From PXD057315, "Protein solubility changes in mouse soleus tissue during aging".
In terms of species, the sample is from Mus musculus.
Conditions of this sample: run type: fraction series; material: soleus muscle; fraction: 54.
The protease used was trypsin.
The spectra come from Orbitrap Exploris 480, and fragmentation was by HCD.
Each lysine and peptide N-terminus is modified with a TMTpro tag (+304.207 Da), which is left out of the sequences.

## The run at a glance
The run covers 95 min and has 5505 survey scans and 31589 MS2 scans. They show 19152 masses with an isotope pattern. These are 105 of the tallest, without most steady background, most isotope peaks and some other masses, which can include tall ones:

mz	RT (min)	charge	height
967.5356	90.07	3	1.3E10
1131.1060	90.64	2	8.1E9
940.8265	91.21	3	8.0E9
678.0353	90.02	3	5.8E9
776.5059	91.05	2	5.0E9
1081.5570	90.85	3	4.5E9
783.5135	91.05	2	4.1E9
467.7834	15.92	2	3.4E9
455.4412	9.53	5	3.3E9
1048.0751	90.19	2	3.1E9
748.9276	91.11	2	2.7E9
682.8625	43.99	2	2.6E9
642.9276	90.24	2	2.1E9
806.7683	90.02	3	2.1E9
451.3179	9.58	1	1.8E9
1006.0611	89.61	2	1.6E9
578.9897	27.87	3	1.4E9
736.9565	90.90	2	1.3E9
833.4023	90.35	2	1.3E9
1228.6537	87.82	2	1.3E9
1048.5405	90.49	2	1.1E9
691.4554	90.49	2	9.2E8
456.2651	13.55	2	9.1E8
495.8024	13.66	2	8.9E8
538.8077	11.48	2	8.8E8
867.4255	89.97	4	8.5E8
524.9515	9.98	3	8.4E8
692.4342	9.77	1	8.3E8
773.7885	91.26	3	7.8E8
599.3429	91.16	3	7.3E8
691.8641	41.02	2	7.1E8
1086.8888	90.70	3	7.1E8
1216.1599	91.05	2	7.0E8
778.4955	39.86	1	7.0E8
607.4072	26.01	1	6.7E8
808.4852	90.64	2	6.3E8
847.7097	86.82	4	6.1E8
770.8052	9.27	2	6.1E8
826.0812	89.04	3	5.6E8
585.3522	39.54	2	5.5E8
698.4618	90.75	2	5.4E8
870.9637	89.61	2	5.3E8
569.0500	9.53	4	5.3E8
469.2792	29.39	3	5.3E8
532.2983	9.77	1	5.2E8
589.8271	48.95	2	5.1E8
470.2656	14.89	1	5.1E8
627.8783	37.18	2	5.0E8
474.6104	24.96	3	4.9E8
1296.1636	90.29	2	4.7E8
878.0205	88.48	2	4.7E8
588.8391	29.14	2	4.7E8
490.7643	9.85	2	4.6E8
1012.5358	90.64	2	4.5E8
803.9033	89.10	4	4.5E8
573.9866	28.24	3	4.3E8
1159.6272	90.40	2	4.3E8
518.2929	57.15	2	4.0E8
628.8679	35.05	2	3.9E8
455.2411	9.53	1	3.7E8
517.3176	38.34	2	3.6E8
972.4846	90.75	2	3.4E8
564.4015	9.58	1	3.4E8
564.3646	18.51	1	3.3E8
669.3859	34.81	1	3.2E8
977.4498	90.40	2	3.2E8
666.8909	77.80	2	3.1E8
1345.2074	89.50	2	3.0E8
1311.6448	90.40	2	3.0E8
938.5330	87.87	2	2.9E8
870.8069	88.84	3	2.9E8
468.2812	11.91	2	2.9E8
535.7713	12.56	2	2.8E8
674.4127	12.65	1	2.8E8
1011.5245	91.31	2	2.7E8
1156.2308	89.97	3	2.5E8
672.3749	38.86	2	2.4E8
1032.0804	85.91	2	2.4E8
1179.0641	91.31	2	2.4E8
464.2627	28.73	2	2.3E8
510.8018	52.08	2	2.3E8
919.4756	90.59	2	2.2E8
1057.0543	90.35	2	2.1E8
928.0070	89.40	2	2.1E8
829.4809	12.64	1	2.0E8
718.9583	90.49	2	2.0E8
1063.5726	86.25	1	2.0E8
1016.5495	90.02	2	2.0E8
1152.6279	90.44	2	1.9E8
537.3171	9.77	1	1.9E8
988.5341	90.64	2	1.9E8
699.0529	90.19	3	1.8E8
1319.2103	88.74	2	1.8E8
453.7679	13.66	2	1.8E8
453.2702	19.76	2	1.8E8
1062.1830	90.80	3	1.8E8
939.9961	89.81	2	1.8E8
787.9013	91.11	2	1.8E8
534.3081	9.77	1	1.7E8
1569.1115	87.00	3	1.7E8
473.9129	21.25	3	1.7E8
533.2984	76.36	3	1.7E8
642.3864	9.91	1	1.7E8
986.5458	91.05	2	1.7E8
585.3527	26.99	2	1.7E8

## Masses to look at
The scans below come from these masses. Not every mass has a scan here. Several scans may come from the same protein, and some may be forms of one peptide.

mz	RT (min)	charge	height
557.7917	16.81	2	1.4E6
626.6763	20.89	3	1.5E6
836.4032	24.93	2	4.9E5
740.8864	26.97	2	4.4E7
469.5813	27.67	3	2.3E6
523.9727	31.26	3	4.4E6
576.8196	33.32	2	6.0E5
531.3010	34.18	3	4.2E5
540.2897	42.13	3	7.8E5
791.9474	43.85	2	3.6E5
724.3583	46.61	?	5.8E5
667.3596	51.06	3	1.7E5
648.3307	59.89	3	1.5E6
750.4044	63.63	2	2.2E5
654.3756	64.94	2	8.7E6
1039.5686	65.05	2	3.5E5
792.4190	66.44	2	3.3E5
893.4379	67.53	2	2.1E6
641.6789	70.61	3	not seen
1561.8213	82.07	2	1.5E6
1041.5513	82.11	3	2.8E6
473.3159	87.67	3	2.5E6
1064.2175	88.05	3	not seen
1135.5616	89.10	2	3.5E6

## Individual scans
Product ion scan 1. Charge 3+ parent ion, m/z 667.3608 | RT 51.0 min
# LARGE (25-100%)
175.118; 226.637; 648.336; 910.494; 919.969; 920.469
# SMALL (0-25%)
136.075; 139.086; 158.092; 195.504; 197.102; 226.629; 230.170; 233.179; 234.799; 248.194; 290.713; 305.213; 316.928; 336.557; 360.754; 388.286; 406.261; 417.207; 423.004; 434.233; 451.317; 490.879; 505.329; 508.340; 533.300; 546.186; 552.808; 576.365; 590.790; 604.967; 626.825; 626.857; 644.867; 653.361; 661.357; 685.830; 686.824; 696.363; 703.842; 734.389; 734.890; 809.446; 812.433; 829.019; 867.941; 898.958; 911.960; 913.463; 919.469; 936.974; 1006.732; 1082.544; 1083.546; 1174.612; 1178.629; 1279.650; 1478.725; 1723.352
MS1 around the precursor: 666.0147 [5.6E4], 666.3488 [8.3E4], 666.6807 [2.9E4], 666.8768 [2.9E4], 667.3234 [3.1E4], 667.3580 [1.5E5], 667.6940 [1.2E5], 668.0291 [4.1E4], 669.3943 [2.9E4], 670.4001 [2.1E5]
Ranked matches:
#1 TVAEGRGDTLYVGTTR, 99%
Identified fragments: 648.336 is y12++, 175.118 is y1+, 910.494 is y8+, 1083.546 is y10+ isotope, 1082.544 is y10+, 533.300 is y5+, 696.363 is y6+, 734.890 is b11++ isotope, 136.075 is Y immonium, 417.207 is y4-NH3+, 434.233 is y4+, 734.389 is b11++, 1478.725 is y14-NH3+, 809.446 is y7+, 305.213 is tag ion, 158.092 is y1-NH3+, 576.365 is b3+, 661.357 is prec-H2O+++, 406.261 is b1+, 812.433 is b13++, 505.329 is b2+

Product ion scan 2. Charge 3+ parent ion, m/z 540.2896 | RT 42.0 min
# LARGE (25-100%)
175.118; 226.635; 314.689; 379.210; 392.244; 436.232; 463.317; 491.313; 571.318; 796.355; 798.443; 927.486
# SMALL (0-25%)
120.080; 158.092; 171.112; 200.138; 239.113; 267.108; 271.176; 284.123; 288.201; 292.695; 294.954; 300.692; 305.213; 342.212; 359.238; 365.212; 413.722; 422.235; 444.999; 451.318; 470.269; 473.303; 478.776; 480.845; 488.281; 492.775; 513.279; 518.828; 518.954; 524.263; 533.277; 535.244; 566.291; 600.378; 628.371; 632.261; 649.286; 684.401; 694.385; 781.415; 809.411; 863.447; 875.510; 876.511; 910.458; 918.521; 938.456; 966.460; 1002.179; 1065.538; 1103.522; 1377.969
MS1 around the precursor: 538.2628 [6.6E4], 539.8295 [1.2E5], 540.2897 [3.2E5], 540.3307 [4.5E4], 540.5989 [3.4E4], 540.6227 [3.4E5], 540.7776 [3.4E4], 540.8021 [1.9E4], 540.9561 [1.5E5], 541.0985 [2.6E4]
Ranked matches:
#1 SVHENLM[Oxidation]EAIR, 99%
Identified fragments: 491.313 is b2+, 798.443 is y7-CH4SO+, 571.318 is y5-CH4SO+, 392.244 is b1+, 927.486 is y8-CH4SO+, 175.118 is y1+, 314.689 is b3++, 436.232 is b5++, 463.317 is a2+, 379.210 is b4++, 684.401 is y6-CH4SO+, 473.303 is b2-H2O+, 359.238 is y3+, 628.371 is b3+, 488.281 is y4+, 492.775 is b6++, 158.092 is y1-NH3+, 267.108 is int. HE, 271.176 is y2-NH3+, 470.269 is y4-H2O+, 518.954 is prec-CH4SO+++, 566.291 is b7++, 600.378 is a3+, 288.201 is y2+, 342.212 is y3-NH3+, 239.113 is int. HE-CO, 305.213 is tag ion

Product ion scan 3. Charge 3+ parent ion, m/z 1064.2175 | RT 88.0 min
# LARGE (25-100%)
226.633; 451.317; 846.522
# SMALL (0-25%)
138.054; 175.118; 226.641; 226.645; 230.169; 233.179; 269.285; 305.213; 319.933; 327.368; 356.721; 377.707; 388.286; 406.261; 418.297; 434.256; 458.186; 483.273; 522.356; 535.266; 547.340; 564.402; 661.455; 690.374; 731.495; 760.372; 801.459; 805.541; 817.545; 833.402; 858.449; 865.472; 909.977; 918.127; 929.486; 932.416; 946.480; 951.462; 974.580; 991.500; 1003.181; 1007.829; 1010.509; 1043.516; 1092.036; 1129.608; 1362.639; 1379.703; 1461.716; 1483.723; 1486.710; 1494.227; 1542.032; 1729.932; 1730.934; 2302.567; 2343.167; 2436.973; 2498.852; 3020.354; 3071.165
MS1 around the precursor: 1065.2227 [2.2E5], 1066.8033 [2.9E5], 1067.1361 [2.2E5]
Ranked matches:
#1 QEQATEENAGVPVGPHLSLAYEDK, 90%
Identified fragments: 451.317 is y1+, 305.213 is tag ion, 858.449 is y4+, 1461.716 is b11+, 991.500 is b6+, 1362.639 is b10+, 929.486 is y5+, 1730.934 is y13+ isotope, 1129.608 is y7+, 690.374 is b3+, 1379.703 is y23++, 865.472 is y13++, 1729.932 is y13+

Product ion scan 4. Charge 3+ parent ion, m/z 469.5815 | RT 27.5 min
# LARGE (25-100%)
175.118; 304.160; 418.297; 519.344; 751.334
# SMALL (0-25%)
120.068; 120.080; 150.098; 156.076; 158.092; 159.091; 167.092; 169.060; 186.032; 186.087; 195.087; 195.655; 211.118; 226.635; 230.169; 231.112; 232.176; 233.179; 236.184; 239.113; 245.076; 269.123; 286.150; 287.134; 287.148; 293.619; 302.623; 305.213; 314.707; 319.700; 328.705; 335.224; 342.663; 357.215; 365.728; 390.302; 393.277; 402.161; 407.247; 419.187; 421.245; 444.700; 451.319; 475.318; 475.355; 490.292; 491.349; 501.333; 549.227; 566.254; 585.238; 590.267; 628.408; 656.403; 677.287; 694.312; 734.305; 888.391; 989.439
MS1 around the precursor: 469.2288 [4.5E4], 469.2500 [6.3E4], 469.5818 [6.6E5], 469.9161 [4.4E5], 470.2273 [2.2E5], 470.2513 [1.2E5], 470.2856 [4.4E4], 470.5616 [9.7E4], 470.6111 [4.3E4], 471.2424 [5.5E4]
Ranked matches:
#1 ITHGQFDER, 99%
Identified fragments: 304.160 is y2+, 519.344 is b2+, 751.334 is y6+, 418.297 is b1+, 175.118 is y1+, 501.333 is b2-H2O+, 390.302 is a1+, 566.254 is y4+, 305.213 is tag ion, 989.439 is y8+, 888.391 is y7+, 694.312 is y5+, 357.215 is b4++, 328.705 is b3++, 195.087 is int. HG, 186.087 is int. GQ, 421.245 is b5++, 120.080 is F immonium, 734.305 is y6-NH3+, 444.700 is y7++, 167.092 is int. HG-CO, 419.187 is y3+, 287.134 is y2-NH3+, 239.113 is int. TH, 158.092 is y1-NH3+, 491.349 is a2+, 286.150 is y2-H2O+, 402.161 is y3-NH3+, 211.118 is int. TH-CO, 319.700 is b3-H2O++, 245.076 is int. DE, 677.287 is y5-NH3+, 549.227 is y4-NH3+, 628.408 is a3+, 656.403 is b3+

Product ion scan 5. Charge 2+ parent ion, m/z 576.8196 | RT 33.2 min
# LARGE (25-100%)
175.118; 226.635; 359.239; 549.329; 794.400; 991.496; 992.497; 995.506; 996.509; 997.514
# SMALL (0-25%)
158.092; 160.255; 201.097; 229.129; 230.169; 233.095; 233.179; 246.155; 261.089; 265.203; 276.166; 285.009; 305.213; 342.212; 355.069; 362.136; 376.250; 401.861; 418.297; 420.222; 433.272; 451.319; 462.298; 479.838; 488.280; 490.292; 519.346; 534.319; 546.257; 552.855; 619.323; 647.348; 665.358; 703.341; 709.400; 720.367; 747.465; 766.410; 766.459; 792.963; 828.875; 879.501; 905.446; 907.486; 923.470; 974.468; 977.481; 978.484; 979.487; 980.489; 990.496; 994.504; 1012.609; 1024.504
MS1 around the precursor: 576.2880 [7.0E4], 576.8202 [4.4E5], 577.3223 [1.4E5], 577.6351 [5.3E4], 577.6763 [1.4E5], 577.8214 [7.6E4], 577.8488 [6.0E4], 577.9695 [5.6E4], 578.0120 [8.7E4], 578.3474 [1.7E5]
Ranked matches:
#1 QTMELAR, 99%
Identified fragments: 175.118 is y1+, 794.400 is b4+, 359.239 is y3+, 158.092 is y1-NH3+, 665.358 is b3+, 534.319 is b2+, 907.486 is b5+, 720.367 is y6+, 433.272 is b1+, 229.129 is y2-NH3+, 246.155 is y2+, 362.136 is int. TME, 305.213 is tag ion, 342.212 is y3-NH3+, 766.410 is a4+, 488.280 is y4+, 703.341 is y6-NH3+, 619.323 is y5+, 647.348 is b3-H2O+

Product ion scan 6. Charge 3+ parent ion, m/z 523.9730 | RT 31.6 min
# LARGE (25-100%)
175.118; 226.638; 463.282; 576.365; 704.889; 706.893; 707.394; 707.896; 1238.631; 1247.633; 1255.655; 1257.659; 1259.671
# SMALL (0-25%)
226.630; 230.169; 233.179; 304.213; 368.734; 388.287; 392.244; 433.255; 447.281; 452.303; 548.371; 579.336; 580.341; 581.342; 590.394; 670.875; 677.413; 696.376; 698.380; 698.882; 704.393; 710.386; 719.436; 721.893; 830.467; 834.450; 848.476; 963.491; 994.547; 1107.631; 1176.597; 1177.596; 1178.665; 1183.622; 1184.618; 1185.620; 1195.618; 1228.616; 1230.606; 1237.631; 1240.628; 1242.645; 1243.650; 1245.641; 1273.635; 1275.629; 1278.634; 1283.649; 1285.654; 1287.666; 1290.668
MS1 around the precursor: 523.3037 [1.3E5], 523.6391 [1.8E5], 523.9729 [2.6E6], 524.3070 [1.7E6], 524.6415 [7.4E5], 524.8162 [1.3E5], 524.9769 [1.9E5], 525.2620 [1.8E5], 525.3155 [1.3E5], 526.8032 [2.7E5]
Ranked matches:
#1 SALEEEKR, 99%
Identified fragments: 175.118 is y1+, 576.365 is b3+, 463.282 is b2+, 304.213 is y2++, 834.450 is b5+, 433.255 is y4++, 392.244 is b1+, 963.491 is b6+, 590.394 is y2-NH3+, 1107.631 is y6+, 1178.665 is y7+, 994.547 is y5+, 719.436 is y3-NH3+, 368.734 is y3++, 548.371 is a3+, 848.476 is y4-NH3+

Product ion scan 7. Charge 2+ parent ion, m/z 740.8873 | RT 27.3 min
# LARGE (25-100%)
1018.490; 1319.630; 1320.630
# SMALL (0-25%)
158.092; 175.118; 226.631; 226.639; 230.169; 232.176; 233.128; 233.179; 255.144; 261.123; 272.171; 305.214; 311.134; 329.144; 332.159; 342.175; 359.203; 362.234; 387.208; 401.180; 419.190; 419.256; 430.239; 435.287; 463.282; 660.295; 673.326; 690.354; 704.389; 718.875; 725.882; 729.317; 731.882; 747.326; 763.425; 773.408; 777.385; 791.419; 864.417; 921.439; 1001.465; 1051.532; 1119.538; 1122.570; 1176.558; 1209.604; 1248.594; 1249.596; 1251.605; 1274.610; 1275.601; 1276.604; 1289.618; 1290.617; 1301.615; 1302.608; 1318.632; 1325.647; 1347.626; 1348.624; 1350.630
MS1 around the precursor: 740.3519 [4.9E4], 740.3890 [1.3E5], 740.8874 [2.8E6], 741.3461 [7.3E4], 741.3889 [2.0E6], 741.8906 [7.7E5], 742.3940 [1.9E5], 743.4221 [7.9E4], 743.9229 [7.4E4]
Ranked matches:
#1 GTPGSSPYASPR, 99%
Identified fragments: 1018.490 is y10+, 463.282 is b2+, 255.144 is y2-NH3+, 791.419 is b6+, 690.354 is y6+, 362.234 is b1+, 272.171 is y2+, 773.408 is b6-H2O+, 435.287 is a2+, 175.118 is y1+, 342.175 is y3-NH3+, 731.882 is prec-H2O++, 704.389 is b5+, 419.190 is int. SPYA, 673.326 is y6-NH3+, 359.203 is y3+, 1051.532 is b8+, 1119.538 is y11+, 777.385 is y7+, 1001.465 is y10-NH3+, 864.417 is y8+, 1122.570 is b9+, 1209.604 is b10+, 430.239 is y4+, 305.214 is tag ion, 921.439 is y9+, 158.092 is y1-NH3+, 329.144 is int. PGSS, 763.425 is a6+, 332.159 is int. PYA

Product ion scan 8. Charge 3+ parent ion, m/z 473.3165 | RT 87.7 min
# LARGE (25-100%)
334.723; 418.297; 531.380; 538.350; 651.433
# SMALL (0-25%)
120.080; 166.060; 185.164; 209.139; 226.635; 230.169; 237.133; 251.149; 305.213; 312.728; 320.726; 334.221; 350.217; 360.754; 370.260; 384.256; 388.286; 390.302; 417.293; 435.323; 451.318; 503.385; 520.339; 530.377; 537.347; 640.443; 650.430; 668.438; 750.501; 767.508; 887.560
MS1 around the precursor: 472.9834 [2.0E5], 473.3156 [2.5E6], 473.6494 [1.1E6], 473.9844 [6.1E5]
Ranked matches:
#1 LLHVLSK, 99%
Identified fragments: 531.380 is b2+, 418.297 is b1+, 538.350 is y2+, 334.723 is b3++, 651.433 is y3+, 668.438 is b3+, 451.318 is y1+, 390.302 is a1+, 750.501 is y4+, 503.385 is a2+, 305.213 is tag ion, 640.443 is a3+, 209.139 is int. HV-CO, 237.133 is int. HV, 384.256 is b4++, 767.508 is b4+, 251.149 is int. LH, 650.430 is b3-H2O+, 887.560 is y5+, 350.217 is int. LHV, 334.221 is y6+++, 520.339 is y2-H2O+

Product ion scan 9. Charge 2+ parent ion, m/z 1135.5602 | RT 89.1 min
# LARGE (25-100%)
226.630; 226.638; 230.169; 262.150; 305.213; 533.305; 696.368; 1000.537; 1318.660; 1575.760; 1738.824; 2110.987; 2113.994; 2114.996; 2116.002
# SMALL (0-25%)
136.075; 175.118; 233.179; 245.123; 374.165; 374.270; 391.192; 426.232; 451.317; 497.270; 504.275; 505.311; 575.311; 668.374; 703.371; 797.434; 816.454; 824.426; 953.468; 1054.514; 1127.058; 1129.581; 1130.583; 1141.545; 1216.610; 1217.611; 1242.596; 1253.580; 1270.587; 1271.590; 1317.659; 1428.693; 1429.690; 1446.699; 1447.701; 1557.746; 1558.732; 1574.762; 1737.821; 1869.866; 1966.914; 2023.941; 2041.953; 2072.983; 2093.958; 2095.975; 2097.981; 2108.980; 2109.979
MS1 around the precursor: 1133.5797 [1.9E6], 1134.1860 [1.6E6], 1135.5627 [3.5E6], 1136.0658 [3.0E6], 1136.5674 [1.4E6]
Ranked matches:
#1 PMYQETSEPSLQALESR, 99%
Identified fragments: 1000.537 is y9+, 262.150 is y2+, 533.305 is b2+, 305.213 is tag ion, 696.368 is b3+, 1447.701 is y13+ isotope, 505.311 is a2+, 175.118 is y1+, 1446.699 is y13+, 1317.659 is y12+, 1271.590 is b8+ isotope, 953.468 is b5+, 824.426 is b4+, 1270.587 is b8+, 668.374 is a3+, 575.311 is y5+, 703.371 is y6+, 1574.762 is y14+, 426.232 is int. PSLQ, 136.075 is Y immonium, 1054.514 is b6+, 1216.610 is y11+, 1127.058 is prec-NH3++, 1737.821 is y15+, 504.275 is y4+, 391.192 is y3+, 245.123 is y2-NH3+, 1129.581 is y10+, 1242.596 is a8+, 1141.545 is b7+, 816.454 is y7+, 1429.690 is y13-H2O+ isotope, 1428.693 is y13-H2O+, 374.165 is y3-NH3+, 497.270 is int. PSLQA, 374.270 is a1+

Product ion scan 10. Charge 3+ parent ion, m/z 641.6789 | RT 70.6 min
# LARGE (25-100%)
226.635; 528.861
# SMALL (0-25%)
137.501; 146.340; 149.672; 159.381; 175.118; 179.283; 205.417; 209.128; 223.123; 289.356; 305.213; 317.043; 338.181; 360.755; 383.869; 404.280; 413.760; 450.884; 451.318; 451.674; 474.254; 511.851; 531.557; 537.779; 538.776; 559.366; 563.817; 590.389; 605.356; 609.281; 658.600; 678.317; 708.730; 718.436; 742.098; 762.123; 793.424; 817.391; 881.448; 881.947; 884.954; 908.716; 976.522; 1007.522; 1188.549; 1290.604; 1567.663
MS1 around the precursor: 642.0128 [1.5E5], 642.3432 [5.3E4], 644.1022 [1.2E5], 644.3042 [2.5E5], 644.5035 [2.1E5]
Ranked matches:
#1 VSNLEELPRNEYR, 99%
Identified fragments: 175.118 is y1+, 817.391 is y6-NH3+, 338.181 is y2+, 605.356 is b3+, 976.522 is b6+, 538.776 is y8++, 305.213 is tag ion, 404.280 is b1+, 474.254 is y7++, 718.436 is b4+, 1188.549 is y9-NH3+, 793.424 is b11++

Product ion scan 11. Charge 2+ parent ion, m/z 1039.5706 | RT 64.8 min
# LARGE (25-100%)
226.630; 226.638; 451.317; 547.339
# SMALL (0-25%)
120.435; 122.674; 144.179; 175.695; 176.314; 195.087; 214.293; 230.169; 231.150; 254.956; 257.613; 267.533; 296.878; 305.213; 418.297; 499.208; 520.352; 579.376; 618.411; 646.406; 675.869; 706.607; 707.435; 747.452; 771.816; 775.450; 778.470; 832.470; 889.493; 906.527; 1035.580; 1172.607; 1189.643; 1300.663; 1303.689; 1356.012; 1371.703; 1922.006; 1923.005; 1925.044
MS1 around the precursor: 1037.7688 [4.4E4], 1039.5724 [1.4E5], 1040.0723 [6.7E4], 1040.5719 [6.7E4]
Ranked matches:
#1 LEVEGGPGEQAQQK, 99%
Identified fragments: 547.339 is b2+, 451.317 is y1+, 418.297 is b1+, 1303.689 is y10+, 646.406 is b3+, 775.450 is b4+, 889.493 is b6+, 1189.643 is y8+, 707.435 is y3+, 579.376 is y2+, 832.470 is b5+, 778.470 is y4+, 906.527 is y5+, 618.411 is a3+, 305.213 is tag ion, 1371.703 is b11+, 1035.580 is y6+, 1300.663 is b10+, 1172.607 is b9+, 747.452 is a4+

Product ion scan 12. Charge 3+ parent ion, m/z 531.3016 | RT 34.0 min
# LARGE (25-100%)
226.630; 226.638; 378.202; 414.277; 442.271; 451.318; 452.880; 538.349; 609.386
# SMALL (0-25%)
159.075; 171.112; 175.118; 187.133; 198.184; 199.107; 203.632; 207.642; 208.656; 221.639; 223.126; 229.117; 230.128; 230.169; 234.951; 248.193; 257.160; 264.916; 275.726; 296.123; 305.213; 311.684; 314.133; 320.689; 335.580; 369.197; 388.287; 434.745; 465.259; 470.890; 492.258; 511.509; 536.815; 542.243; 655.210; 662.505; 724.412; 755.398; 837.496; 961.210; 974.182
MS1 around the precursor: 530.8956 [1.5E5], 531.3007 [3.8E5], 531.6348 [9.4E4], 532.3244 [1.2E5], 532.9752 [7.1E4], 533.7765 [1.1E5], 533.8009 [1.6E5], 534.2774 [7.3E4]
Ranked matches:
#1 HPTDLDASK, 99%
Identified fragments: 442.271 is b1+, 378.202 is b4++, 414.277 is a1+, 451.318 is y1+, 538.349 is y2+, 609.386 is y3+, 314.133 is int. PTD, 305.213 is tag ion, 724.412 is y4+, 296.123 is int. PTD-H2O, 492.258 is b6++, 369.197 is b4-H2O++, 755.398 is b4+, 199.107 is int. PT, 311.684 is b3-H2O++, 837.496 is y5+, 221.639 is b1++, 320.689 is b3++, 229.117 is int. DL, 171.112 is int. PT-CO, 542.243 is int. PTDLD, 434.745 is b5++, 159.075 is int. AS

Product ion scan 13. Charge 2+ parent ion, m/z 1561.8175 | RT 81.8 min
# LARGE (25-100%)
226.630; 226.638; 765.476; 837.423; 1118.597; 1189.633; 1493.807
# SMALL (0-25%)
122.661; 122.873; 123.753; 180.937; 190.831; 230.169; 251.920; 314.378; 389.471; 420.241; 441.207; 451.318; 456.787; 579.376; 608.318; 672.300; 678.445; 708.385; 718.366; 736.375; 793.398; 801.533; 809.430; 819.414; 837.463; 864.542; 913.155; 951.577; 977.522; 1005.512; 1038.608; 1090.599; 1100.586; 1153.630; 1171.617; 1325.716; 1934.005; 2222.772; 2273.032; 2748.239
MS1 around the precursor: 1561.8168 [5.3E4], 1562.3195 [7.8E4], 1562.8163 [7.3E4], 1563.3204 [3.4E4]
Ranked matches:
#1 DSTQTPAIAPQSQPAATDSSVSVQK, 99%
Identified fragments: 837.423 is b5+, 1118.597 is b8+, 1189.633 is b9+, 1493.807 is y12+, 765.476 is y4+, 736.375 is b4+, 1005.512 is b7+, 451.318 is y1+, 579.376 is y2+, 1038.608 is y7+, 1090.599 is a8+, 819.414 is b5-H2O+, 1934.005 is y16+, 951.577 is y6+, 420.241 is b1+, 678.445 is y3+, 441.207 is int. PQSQ, 1325.716 is y10+, 864.542 is y5+, 809.430 is a5+, 1171.617 is b9-H2O+, 977.522 is a7+, 608.318 is b3+, 708.385 is a4+, 1153.630 is y8+, 1100.586 is b8-H2O+, 718.366 is b4-H2O+

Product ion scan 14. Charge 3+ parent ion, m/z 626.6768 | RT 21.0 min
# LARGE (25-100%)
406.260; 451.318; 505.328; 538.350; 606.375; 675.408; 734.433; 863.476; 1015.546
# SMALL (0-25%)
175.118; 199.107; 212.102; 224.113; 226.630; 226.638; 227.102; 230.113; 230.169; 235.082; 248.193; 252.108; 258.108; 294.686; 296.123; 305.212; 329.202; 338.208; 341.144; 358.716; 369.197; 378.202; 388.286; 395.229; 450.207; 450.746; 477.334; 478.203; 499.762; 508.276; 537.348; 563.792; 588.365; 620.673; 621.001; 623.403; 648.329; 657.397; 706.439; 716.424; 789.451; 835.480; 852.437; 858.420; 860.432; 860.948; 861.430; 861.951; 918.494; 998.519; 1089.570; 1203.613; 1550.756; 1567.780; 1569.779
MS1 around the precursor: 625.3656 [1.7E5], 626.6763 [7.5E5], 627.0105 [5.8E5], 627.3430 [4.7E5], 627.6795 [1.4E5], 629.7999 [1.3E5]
Ranked matches:
#1 TVTQEPENHSK, 99%
Identified fragments: 538.350 is y2+, 863.476 is b5+, 505.328 is b2+, 606.375 is b3+, 734.433 is b4+, 451.318 is y1+, 406.260 is b1+, 1015.546 is y6+, 675.408 is y3+, 508.276 is y6++, 835.480 is a5+, 588.365 is b3-H2O+, 789.451 is y4+, 338.208 is y3++, 227.102 is int. EP, 341.144 is int. PEN, 305.212 is tag ion, 706.439 is a4+, 230.113 is int. TQ, 1203.613 is b8+, 1089.570 is b7+, 252.108 is int. NH, 716.424 is b4-H2O+, 199.107 is int. EP-CO, 329.202 is y3-H2O++, 499.762 is y6-NH3++, 621.001 is prec-NH3+++, 918.494 is y5+, 563.792 is y7-H2O++, 998.519 is y6-NH3+, 477.334 is a2+, 258.108 is int. QE, 478.203 is int. PENH, 212.102 is int. TQ-H2O, 657.397 is y3-H2O+, 395.229 is y4++, 224.113 is int. NH-CO, 450.746 is y5-H2O++, 620.673 is prec-H2O+++

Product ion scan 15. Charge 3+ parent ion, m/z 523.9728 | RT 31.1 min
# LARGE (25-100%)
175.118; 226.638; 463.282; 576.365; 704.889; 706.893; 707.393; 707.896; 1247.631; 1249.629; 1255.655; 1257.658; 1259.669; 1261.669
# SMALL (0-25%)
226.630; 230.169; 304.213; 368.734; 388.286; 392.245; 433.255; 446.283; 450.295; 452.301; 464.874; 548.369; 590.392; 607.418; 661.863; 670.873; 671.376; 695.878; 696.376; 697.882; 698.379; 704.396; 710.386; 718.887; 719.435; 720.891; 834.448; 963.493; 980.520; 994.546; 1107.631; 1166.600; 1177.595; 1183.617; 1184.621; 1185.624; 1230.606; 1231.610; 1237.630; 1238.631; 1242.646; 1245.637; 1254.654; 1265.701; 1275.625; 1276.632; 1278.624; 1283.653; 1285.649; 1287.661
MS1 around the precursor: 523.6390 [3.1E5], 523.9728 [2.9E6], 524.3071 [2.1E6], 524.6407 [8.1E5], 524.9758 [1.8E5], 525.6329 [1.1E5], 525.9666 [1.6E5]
Same precursor as scan 6. Shared peaks include that scan's b5+, b6+, y1+, y2++, y3++, y4++, y5+ and y6+.
Ranked matches:
#1 SALEEEKR, 99%
Identified fragments: 175.118 is y1+, 463.282 is b2+, 576.365 is b3+, 304.213 is y2++, 392.245 is b1+, 834.448 is b5+, 433.255 is y4++, 963.493 is b6+, 368.734 is y3++, 994.546 is y5+, 1107.631 is y6+, 719.435 is y3-NH3+, 548.369 is a3+, 590.392 is y2-NH3+, 607.418 is y2+

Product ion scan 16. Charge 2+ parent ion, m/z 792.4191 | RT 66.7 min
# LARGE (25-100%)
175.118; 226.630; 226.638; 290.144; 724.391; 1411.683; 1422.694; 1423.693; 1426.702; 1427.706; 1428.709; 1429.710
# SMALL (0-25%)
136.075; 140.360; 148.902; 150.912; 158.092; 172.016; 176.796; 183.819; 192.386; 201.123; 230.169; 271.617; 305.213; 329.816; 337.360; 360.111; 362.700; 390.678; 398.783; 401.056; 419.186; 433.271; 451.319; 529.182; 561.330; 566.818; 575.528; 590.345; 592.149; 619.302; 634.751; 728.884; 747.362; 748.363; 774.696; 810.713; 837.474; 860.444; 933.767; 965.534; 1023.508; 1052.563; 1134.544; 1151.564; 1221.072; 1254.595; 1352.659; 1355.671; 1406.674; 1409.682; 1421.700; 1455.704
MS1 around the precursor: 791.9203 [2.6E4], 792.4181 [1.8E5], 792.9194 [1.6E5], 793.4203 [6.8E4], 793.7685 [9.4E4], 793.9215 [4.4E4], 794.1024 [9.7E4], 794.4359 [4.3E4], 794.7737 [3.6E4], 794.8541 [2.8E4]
Ranked matches:
#1 QQYLQSIEDR, 99%
Identified fragments: 175.118 is y1+, 290.144 is y2+, 724.391 is b3+, 837.474 is b4+, 433.271 is b1+, 561.330 is b2+, 158.092 is y1-NH3+, 305.213 is tag ion, 965.534 is b5+, 1151.564 is y9+, 860.444 is y7+, 1023.508 is y8+, 619.302 is y5+, 419.186 is y3+, 1052.563 is b6+, 1134.544 is y9-NH3+, 747.362 is y6+, 136.075 is Y immonium

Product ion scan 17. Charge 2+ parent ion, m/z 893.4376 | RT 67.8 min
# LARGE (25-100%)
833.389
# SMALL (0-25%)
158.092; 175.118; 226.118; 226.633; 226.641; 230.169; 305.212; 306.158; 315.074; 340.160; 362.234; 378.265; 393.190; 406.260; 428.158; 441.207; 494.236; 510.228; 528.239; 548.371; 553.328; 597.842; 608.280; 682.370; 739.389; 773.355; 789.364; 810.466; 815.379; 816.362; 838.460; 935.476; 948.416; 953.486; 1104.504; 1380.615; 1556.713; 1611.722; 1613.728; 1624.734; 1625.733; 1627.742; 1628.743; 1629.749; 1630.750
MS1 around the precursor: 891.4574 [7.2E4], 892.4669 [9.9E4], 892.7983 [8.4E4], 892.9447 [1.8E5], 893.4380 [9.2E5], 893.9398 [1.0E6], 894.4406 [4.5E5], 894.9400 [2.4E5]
Ranked matches:
#1 TFEGVDPQNTSMR, 99%
Identified fragments: 833.389 is y7+, 953.486 is b6+, 406.260 is b1+, 816.362 is y7-NH3+, 175.118 is y1+, 739.389 is b4+, 682.370 is b3+, 815.379 is y7-H2O+, 838.460 is b5+, 1104.504 is y10+, 1380.615 is y12+, 305.212 is tag ion, 340.160 is int. PQN, 810.466 is a5+, 226.118 is int. PQ, 948.416 is y8+, 378.265 is a1+, 553.328 is b2+, 441.207 is int. PQNT, 393.190 is y3+, 608.280 is y5+, 494.236 is y4+, 935.476 is b6-H2O+, 306.158 is y2+, 158.092 is y1-NH3+, 528.239 is int. PQNTS

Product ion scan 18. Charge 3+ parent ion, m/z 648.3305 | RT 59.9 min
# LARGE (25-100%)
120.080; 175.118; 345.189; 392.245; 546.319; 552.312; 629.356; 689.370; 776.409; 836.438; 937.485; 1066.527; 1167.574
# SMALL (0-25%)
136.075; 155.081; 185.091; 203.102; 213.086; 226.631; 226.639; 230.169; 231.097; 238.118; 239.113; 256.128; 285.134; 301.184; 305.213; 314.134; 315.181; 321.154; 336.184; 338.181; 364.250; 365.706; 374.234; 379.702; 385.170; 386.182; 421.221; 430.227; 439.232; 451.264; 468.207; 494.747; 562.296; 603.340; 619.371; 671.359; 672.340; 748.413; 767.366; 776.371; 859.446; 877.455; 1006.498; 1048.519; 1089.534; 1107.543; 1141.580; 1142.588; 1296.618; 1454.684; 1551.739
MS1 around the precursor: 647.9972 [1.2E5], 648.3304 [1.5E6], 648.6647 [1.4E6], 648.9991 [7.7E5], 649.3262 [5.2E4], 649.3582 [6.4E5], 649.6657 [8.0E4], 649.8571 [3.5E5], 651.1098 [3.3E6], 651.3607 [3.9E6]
Ranked matches:
#1 SPGTETETFHTIYR, 99%
Identified fragments: 392.245 is b1+, 689.370 is y5+, 552.312 is y4+, 937.485 is y7+, 546.319 is b3+, 836.438 is y6+, 776.409 is b5+, 175.118 is y1+, 1066.527 is y8+, 1167.574 is y9+, 120.080 is F immonium, 629.356 is b4-H2O+, 345.189 is y5++, 451.264 is y3+, 213.086 is int. TE-H2O, 336.184 is y5-H2O++, 877.455 is b6+, 231.097 is int. TE, 338.181 is y2+, 321.154 is y2-NH3+, 285.134 is int. FH, 238.118 is int. PGT-H2O, 1006.498 is b7+, 1551.739 is y13+, 239.113 is int. HT, 859.446 is b6-H2O+, 1089.534 is b8-H2O+, 203.102 is int. TE-CO, 1296.618 is y10+, 136.075 is Y immonium, 748.413 is a5+, 671.359 is y5-H2O+, 1048.519 is y8-H2O+, 1454.684 is y12+, 256.128 is int. PGT, 1107.543 is b8+, 385.170 is int. PGTE, 776.371 is y13++, 767.366 is y13-H2O++, 672.340 is y5-NH3+, 155.081 is int. PG, 386.182 is int. TFH, 364.250 is a1+, 305.213 is tag ion

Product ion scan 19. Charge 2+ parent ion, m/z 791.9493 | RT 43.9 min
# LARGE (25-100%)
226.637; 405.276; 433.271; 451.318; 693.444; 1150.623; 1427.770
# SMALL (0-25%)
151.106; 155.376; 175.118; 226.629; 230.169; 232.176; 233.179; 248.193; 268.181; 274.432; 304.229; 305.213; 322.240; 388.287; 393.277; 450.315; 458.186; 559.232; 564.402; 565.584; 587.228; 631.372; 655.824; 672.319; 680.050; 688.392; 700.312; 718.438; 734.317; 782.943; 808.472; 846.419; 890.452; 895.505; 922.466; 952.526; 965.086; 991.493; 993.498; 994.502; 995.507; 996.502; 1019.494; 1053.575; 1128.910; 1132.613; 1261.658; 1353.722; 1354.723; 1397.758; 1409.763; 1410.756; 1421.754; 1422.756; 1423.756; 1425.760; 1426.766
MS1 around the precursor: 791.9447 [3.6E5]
Ranked matches:
#1 QPTGSDELK, 99%
Identified fragments: 433.271 is b1+, 1150.623 is y8+, 405.276 is a1+, 451.318 is y1+, 693.444 is y3+, 564.402 is y2+, 305.213 is tag ion, 952.526 is y6+, 890.452 is b6+, 1019.494 is b7+, 1132.613 is y8-H2O+, 991.493 is a7+, 631.372 is b3+, 808.472 is y4+, 587.228 is int. PTGSDE, 895.505 is y5+, 782.943 is prec-H2O++, 688.392 is b4+, 1053.575 is y7+, 458.186 is int. PTGSD

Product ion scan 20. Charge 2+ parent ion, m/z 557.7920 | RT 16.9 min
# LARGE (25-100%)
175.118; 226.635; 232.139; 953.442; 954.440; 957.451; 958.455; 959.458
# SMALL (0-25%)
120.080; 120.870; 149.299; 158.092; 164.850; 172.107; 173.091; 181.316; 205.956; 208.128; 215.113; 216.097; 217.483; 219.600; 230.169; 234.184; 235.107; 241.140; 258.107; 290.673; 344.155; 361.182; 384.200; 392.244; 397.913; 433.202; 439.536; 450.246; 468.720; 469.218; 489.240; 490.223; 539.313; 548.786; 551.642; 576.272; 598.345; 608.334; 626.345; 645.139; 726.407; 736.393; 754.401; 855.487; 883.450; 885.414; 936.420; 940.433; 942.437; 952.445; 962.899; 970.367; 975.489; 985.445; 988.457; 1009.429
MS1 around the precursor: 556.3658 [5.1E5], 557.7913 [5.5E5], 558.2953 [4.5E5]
Ranked matches:
#1 SFSQEGR, 99%
Identified fragments: 232.139 is y2+, 175.118 is y1+, 158.092 is y1-NH3+, 626.345 is b3+, 120.080 is F immonium, 392.244 is b1+, 754.401 is b4+, 539.313 is b2+, 344.155 is y3-NH3+, 215.113 is y2-NH3+, 608.334 is b3-H2O+, 576.272 is y5+, 883.450 is b5+, 361.182 is y3+, 736.393 is b4-H2O+, 598.345 is a3+, 548.786 is prec-H2O++, 489.240 is y4+, 726.407 is a4+

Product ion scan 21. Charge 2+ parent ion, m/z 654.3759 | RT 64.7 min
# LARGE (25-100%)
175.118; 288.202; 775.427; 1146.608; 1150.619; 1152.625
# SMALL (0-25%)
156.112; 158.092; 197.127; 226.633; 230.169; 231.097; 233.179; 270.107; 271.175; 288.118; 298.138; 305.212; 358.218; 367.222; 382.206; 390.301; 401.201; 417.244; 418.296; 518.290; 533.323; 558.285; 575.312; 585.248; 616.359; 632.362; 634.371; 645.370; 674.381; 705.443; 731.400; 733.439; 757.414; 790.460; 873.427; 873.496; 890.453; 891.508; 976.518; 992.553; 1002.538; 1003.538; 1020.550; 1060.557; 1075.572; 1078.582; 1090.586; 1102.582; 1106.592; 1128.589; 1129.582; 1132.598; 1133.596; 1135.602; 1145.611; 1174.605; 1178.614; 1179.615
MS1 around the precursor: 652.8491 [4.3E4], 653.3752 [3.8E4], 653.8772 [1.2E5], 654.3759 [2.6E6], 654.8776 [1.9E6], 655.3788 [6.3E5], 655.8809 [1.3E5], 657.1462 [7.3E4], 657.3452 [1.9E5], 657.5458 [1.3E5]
Ranked matches:
#1 IDTVGTEIR, 99%
Identified fragments: 775.427 is y7+, 288.202 is y2+, 175.118 is y1+, 890.453 is y8+, 533.323 is b2+, 634.371 is b3+, 733.439 is b4+, 1020.550 is b7+, 790.460 is b5+, 271.175 is y2-NH3+, 158.092 is y1-NH3+, 418.296 is b1+, 674.381 is y6+, 575.312 is y5+, 305.212 is tag ion, 891.508 is b6+, 390.301 is a1+, 757.414 is y7-H2O+, 873.496 is b6-H2O+, 873.427 is y8-NH3+, 288.118 is int. GTE, 992.553 is a7+, 1002.538 is b7-H2O+, 558.285 is y5-NH3+, 645.370 is prec-H2O++, 270.107 is int. GTE-H2O, 616.359 is b3-H2O+, 417.244 is y3+, 705.443 is a4+, 401.201 is int. GTEI, 231.097 is int. TE, 518.290 is y4+

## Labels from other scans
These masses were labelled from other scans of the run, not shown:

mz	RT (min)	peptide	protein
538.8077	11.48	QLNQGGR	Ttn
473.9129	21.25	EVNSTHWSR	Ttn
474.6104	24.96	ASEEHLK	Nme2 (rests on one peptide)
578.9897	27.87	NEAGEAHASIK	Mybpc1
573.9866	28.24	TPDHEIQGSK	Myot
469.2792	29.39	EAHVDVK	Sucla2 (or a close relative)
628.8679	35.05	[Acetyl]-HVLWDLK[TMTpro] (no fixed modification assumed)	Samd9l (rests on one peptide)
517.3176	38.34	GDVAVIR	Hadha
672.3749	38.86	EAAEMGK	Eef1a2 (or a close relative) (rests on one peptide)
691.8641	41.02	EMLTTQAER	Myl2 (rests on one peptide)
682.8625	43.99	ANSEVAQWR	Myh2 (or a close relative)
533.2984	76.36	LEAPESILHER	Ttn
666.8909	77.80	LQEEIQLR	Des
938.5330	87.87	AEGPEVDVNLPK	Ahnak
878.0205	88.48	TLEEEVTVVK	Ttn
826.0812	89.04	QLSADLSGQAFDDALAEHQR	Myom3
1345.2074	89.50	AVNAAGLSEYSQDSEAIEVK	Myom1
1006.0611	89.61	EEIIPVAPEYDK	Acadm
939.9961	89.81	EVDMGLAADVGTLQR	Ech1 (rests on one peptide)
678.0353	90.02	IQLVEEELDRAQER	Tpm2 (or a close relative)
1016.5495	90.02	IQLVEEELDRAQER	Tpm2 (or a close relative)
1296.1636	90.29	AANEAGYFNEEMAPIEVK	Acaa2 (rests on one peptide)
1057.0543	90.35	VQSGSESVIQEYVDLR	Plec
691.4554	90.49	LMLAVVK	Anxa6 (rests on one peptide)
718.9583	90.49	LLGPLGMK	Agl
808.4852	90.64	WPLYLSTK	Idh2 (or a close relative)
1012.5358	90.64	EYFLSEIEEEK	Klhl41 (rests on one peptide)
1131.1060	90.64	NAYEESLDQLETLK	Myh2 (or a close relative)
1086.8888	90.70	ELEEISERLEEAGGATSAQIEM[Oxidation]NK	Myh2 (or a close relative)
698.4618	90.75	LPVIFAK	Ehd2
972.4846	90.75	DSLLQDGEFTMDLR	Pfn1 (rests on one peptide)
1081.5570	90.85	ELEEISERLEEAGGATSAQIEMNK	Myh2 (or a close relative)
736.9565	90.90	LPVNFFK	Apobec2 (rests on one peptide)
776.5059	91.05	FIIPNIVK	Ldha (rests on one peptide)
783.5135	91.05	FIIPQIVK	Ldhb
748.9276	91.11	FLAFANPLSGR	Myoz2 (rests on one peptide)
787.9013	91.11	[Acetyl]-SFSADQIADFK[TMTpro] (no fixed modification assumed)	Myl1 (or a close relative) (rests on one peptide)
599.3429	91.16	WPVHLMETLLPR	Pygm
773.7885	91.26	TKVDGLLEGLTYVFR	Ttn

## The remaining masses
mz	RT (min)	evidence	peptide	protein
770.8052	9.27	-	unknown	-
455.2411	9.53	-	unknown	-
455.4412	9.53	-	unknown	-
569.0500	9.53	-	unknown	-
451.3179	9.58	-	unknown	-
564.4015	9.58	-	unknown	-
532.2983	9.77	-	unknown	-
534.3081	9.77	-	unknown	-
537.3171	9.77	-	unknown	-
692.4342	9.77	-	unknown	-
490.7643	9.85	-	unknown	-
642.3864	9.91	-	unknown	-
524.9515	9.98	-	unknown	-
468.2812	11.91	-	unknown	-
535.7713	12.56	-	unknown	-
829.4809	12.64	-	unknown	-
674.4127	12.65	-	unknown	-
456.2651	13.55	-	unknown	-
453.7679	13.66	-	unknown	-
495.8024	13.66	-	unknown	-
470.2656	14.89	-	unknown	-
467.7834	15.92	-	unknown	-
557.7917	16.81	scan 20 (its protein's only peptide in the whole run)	SFSQEGR	Mok (or a close relative) (rests on one peptide)
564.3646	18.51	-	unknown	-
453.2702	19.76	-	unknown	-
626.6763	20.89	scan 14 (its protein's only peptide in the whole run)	TVTQEPENHSK	Abcd2 (rests on one peptide)
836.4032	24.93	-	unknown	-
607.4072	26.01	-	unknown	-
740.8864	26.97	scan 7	GTPGSSPYASPR	Lmod2
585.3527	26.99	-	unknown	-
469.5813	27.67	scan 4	ITHGQFDER	Ckmt2
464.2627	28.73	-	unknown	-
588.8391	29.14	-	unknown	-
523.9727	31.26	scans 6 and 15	SALEEEKR	Myoc
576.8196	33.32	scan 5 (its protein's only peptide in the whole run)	QTMELAR	Ubqln4 (rests on one peptide)
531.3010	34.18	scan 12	HPTDLDASK	Ckmt2
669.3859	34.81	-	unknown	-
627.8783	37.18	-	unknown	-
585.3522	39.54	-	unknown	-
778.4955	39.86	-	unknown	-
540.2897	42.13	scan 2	SVHENLM[Oxidation]EAIR	Lmod2
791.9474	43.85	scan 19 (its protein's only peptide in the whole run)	QPTGSDELK	Tnrc6b (rests on one peptide)
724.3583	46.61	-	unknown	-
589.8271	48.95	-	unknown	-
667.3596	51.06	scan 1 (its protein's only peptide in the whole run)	TVAEGRGDTLYVGTTR	Eml2 (rests on one peptide)
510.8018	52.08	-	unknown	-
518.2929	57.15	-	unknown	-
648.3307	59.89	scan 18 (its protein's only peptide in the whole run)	SPGTETETFHTIYR	Tmem186 (rests on one peptide)
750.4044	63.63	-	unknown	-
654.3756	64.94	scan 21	IDTVGTEIR	Myoc
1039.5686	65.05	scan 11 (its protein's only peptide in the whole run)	LEVEGGPGEQAQQK	Tceal5 (rests on one peptide)
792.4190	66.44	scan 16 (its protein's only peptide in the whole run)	QQYLQSIEDR	Sdhb (rests on one peptide)
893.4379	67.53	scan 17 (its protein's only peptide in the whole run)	TFEGVDPQNTSMR	Gdi1 (rests on one peptide)
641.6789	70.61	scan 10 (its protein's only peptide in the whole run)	VSNLEELPRNEYR	Aifm2 (rests on one peptide)
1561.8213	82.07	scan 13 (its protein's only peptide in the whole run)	DSTQTPAIAPQSQPAATDSSVSVQK	Cpt2 (rests on one peptide)
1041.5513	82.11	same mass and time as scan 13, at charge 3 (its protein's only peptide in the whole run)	DSTQTPAIAPQSQPAATDSSVSVQK	Cpt2 (rests on one peptide)
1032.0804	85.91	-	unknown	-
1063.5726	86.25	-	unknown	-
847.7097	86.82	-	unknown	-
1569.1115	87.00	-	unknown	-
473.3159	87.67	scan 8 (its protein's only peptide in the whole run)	LLHVLSK	Plcd4 (rests on one peptide)
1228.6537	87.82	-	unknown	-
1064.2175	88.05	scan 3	QEQATEENAGVPVGPHLSLAYEDK	Sin3a
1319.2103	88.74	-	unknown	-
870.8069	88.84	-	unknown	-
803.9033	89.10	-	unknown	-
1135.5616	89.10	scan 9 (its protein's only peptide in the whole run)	PMYQETSEPSLQALESR	Aimp2 (rests on one peptide)
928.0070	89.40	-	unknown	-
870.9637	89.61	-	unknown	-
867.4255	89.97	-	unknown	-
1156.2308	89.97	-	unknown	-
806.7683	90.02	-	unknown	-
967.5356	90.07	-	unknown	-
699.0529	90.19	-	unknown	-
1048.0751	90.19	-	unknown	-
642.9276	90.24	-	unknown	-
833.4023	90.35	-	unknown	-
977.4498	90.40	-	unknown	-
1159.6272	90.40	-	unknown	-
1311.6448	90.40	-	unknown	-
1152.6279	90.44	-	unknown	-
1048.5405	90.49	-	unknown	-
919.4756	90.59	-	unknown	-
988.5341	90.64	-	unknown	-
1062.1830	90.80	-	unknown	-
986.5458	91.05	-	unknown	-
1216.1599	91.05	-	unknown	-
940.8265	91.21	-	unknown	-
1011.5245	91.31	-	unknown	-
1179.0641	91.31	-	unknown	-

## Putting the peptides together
- Scans 2 and 7: 2 peptides of Leiomodin-2 (Lmod2, Q3UHZ5). These scans cover residues 390-401 and 523-533 of its 550 residues.
- Scans 4 and 12: 2 peptides of Creatine kinase S-type, mitochondrial (Ckmt2, Q6P8J7). These scans cover residues 141-158 of its 419 residues.
- Scans 6, 15 and 21: 2 peptides of Myocilin (Myoc, O70624). These scans cover residues 136-143 and 274-282 of its 490 residues.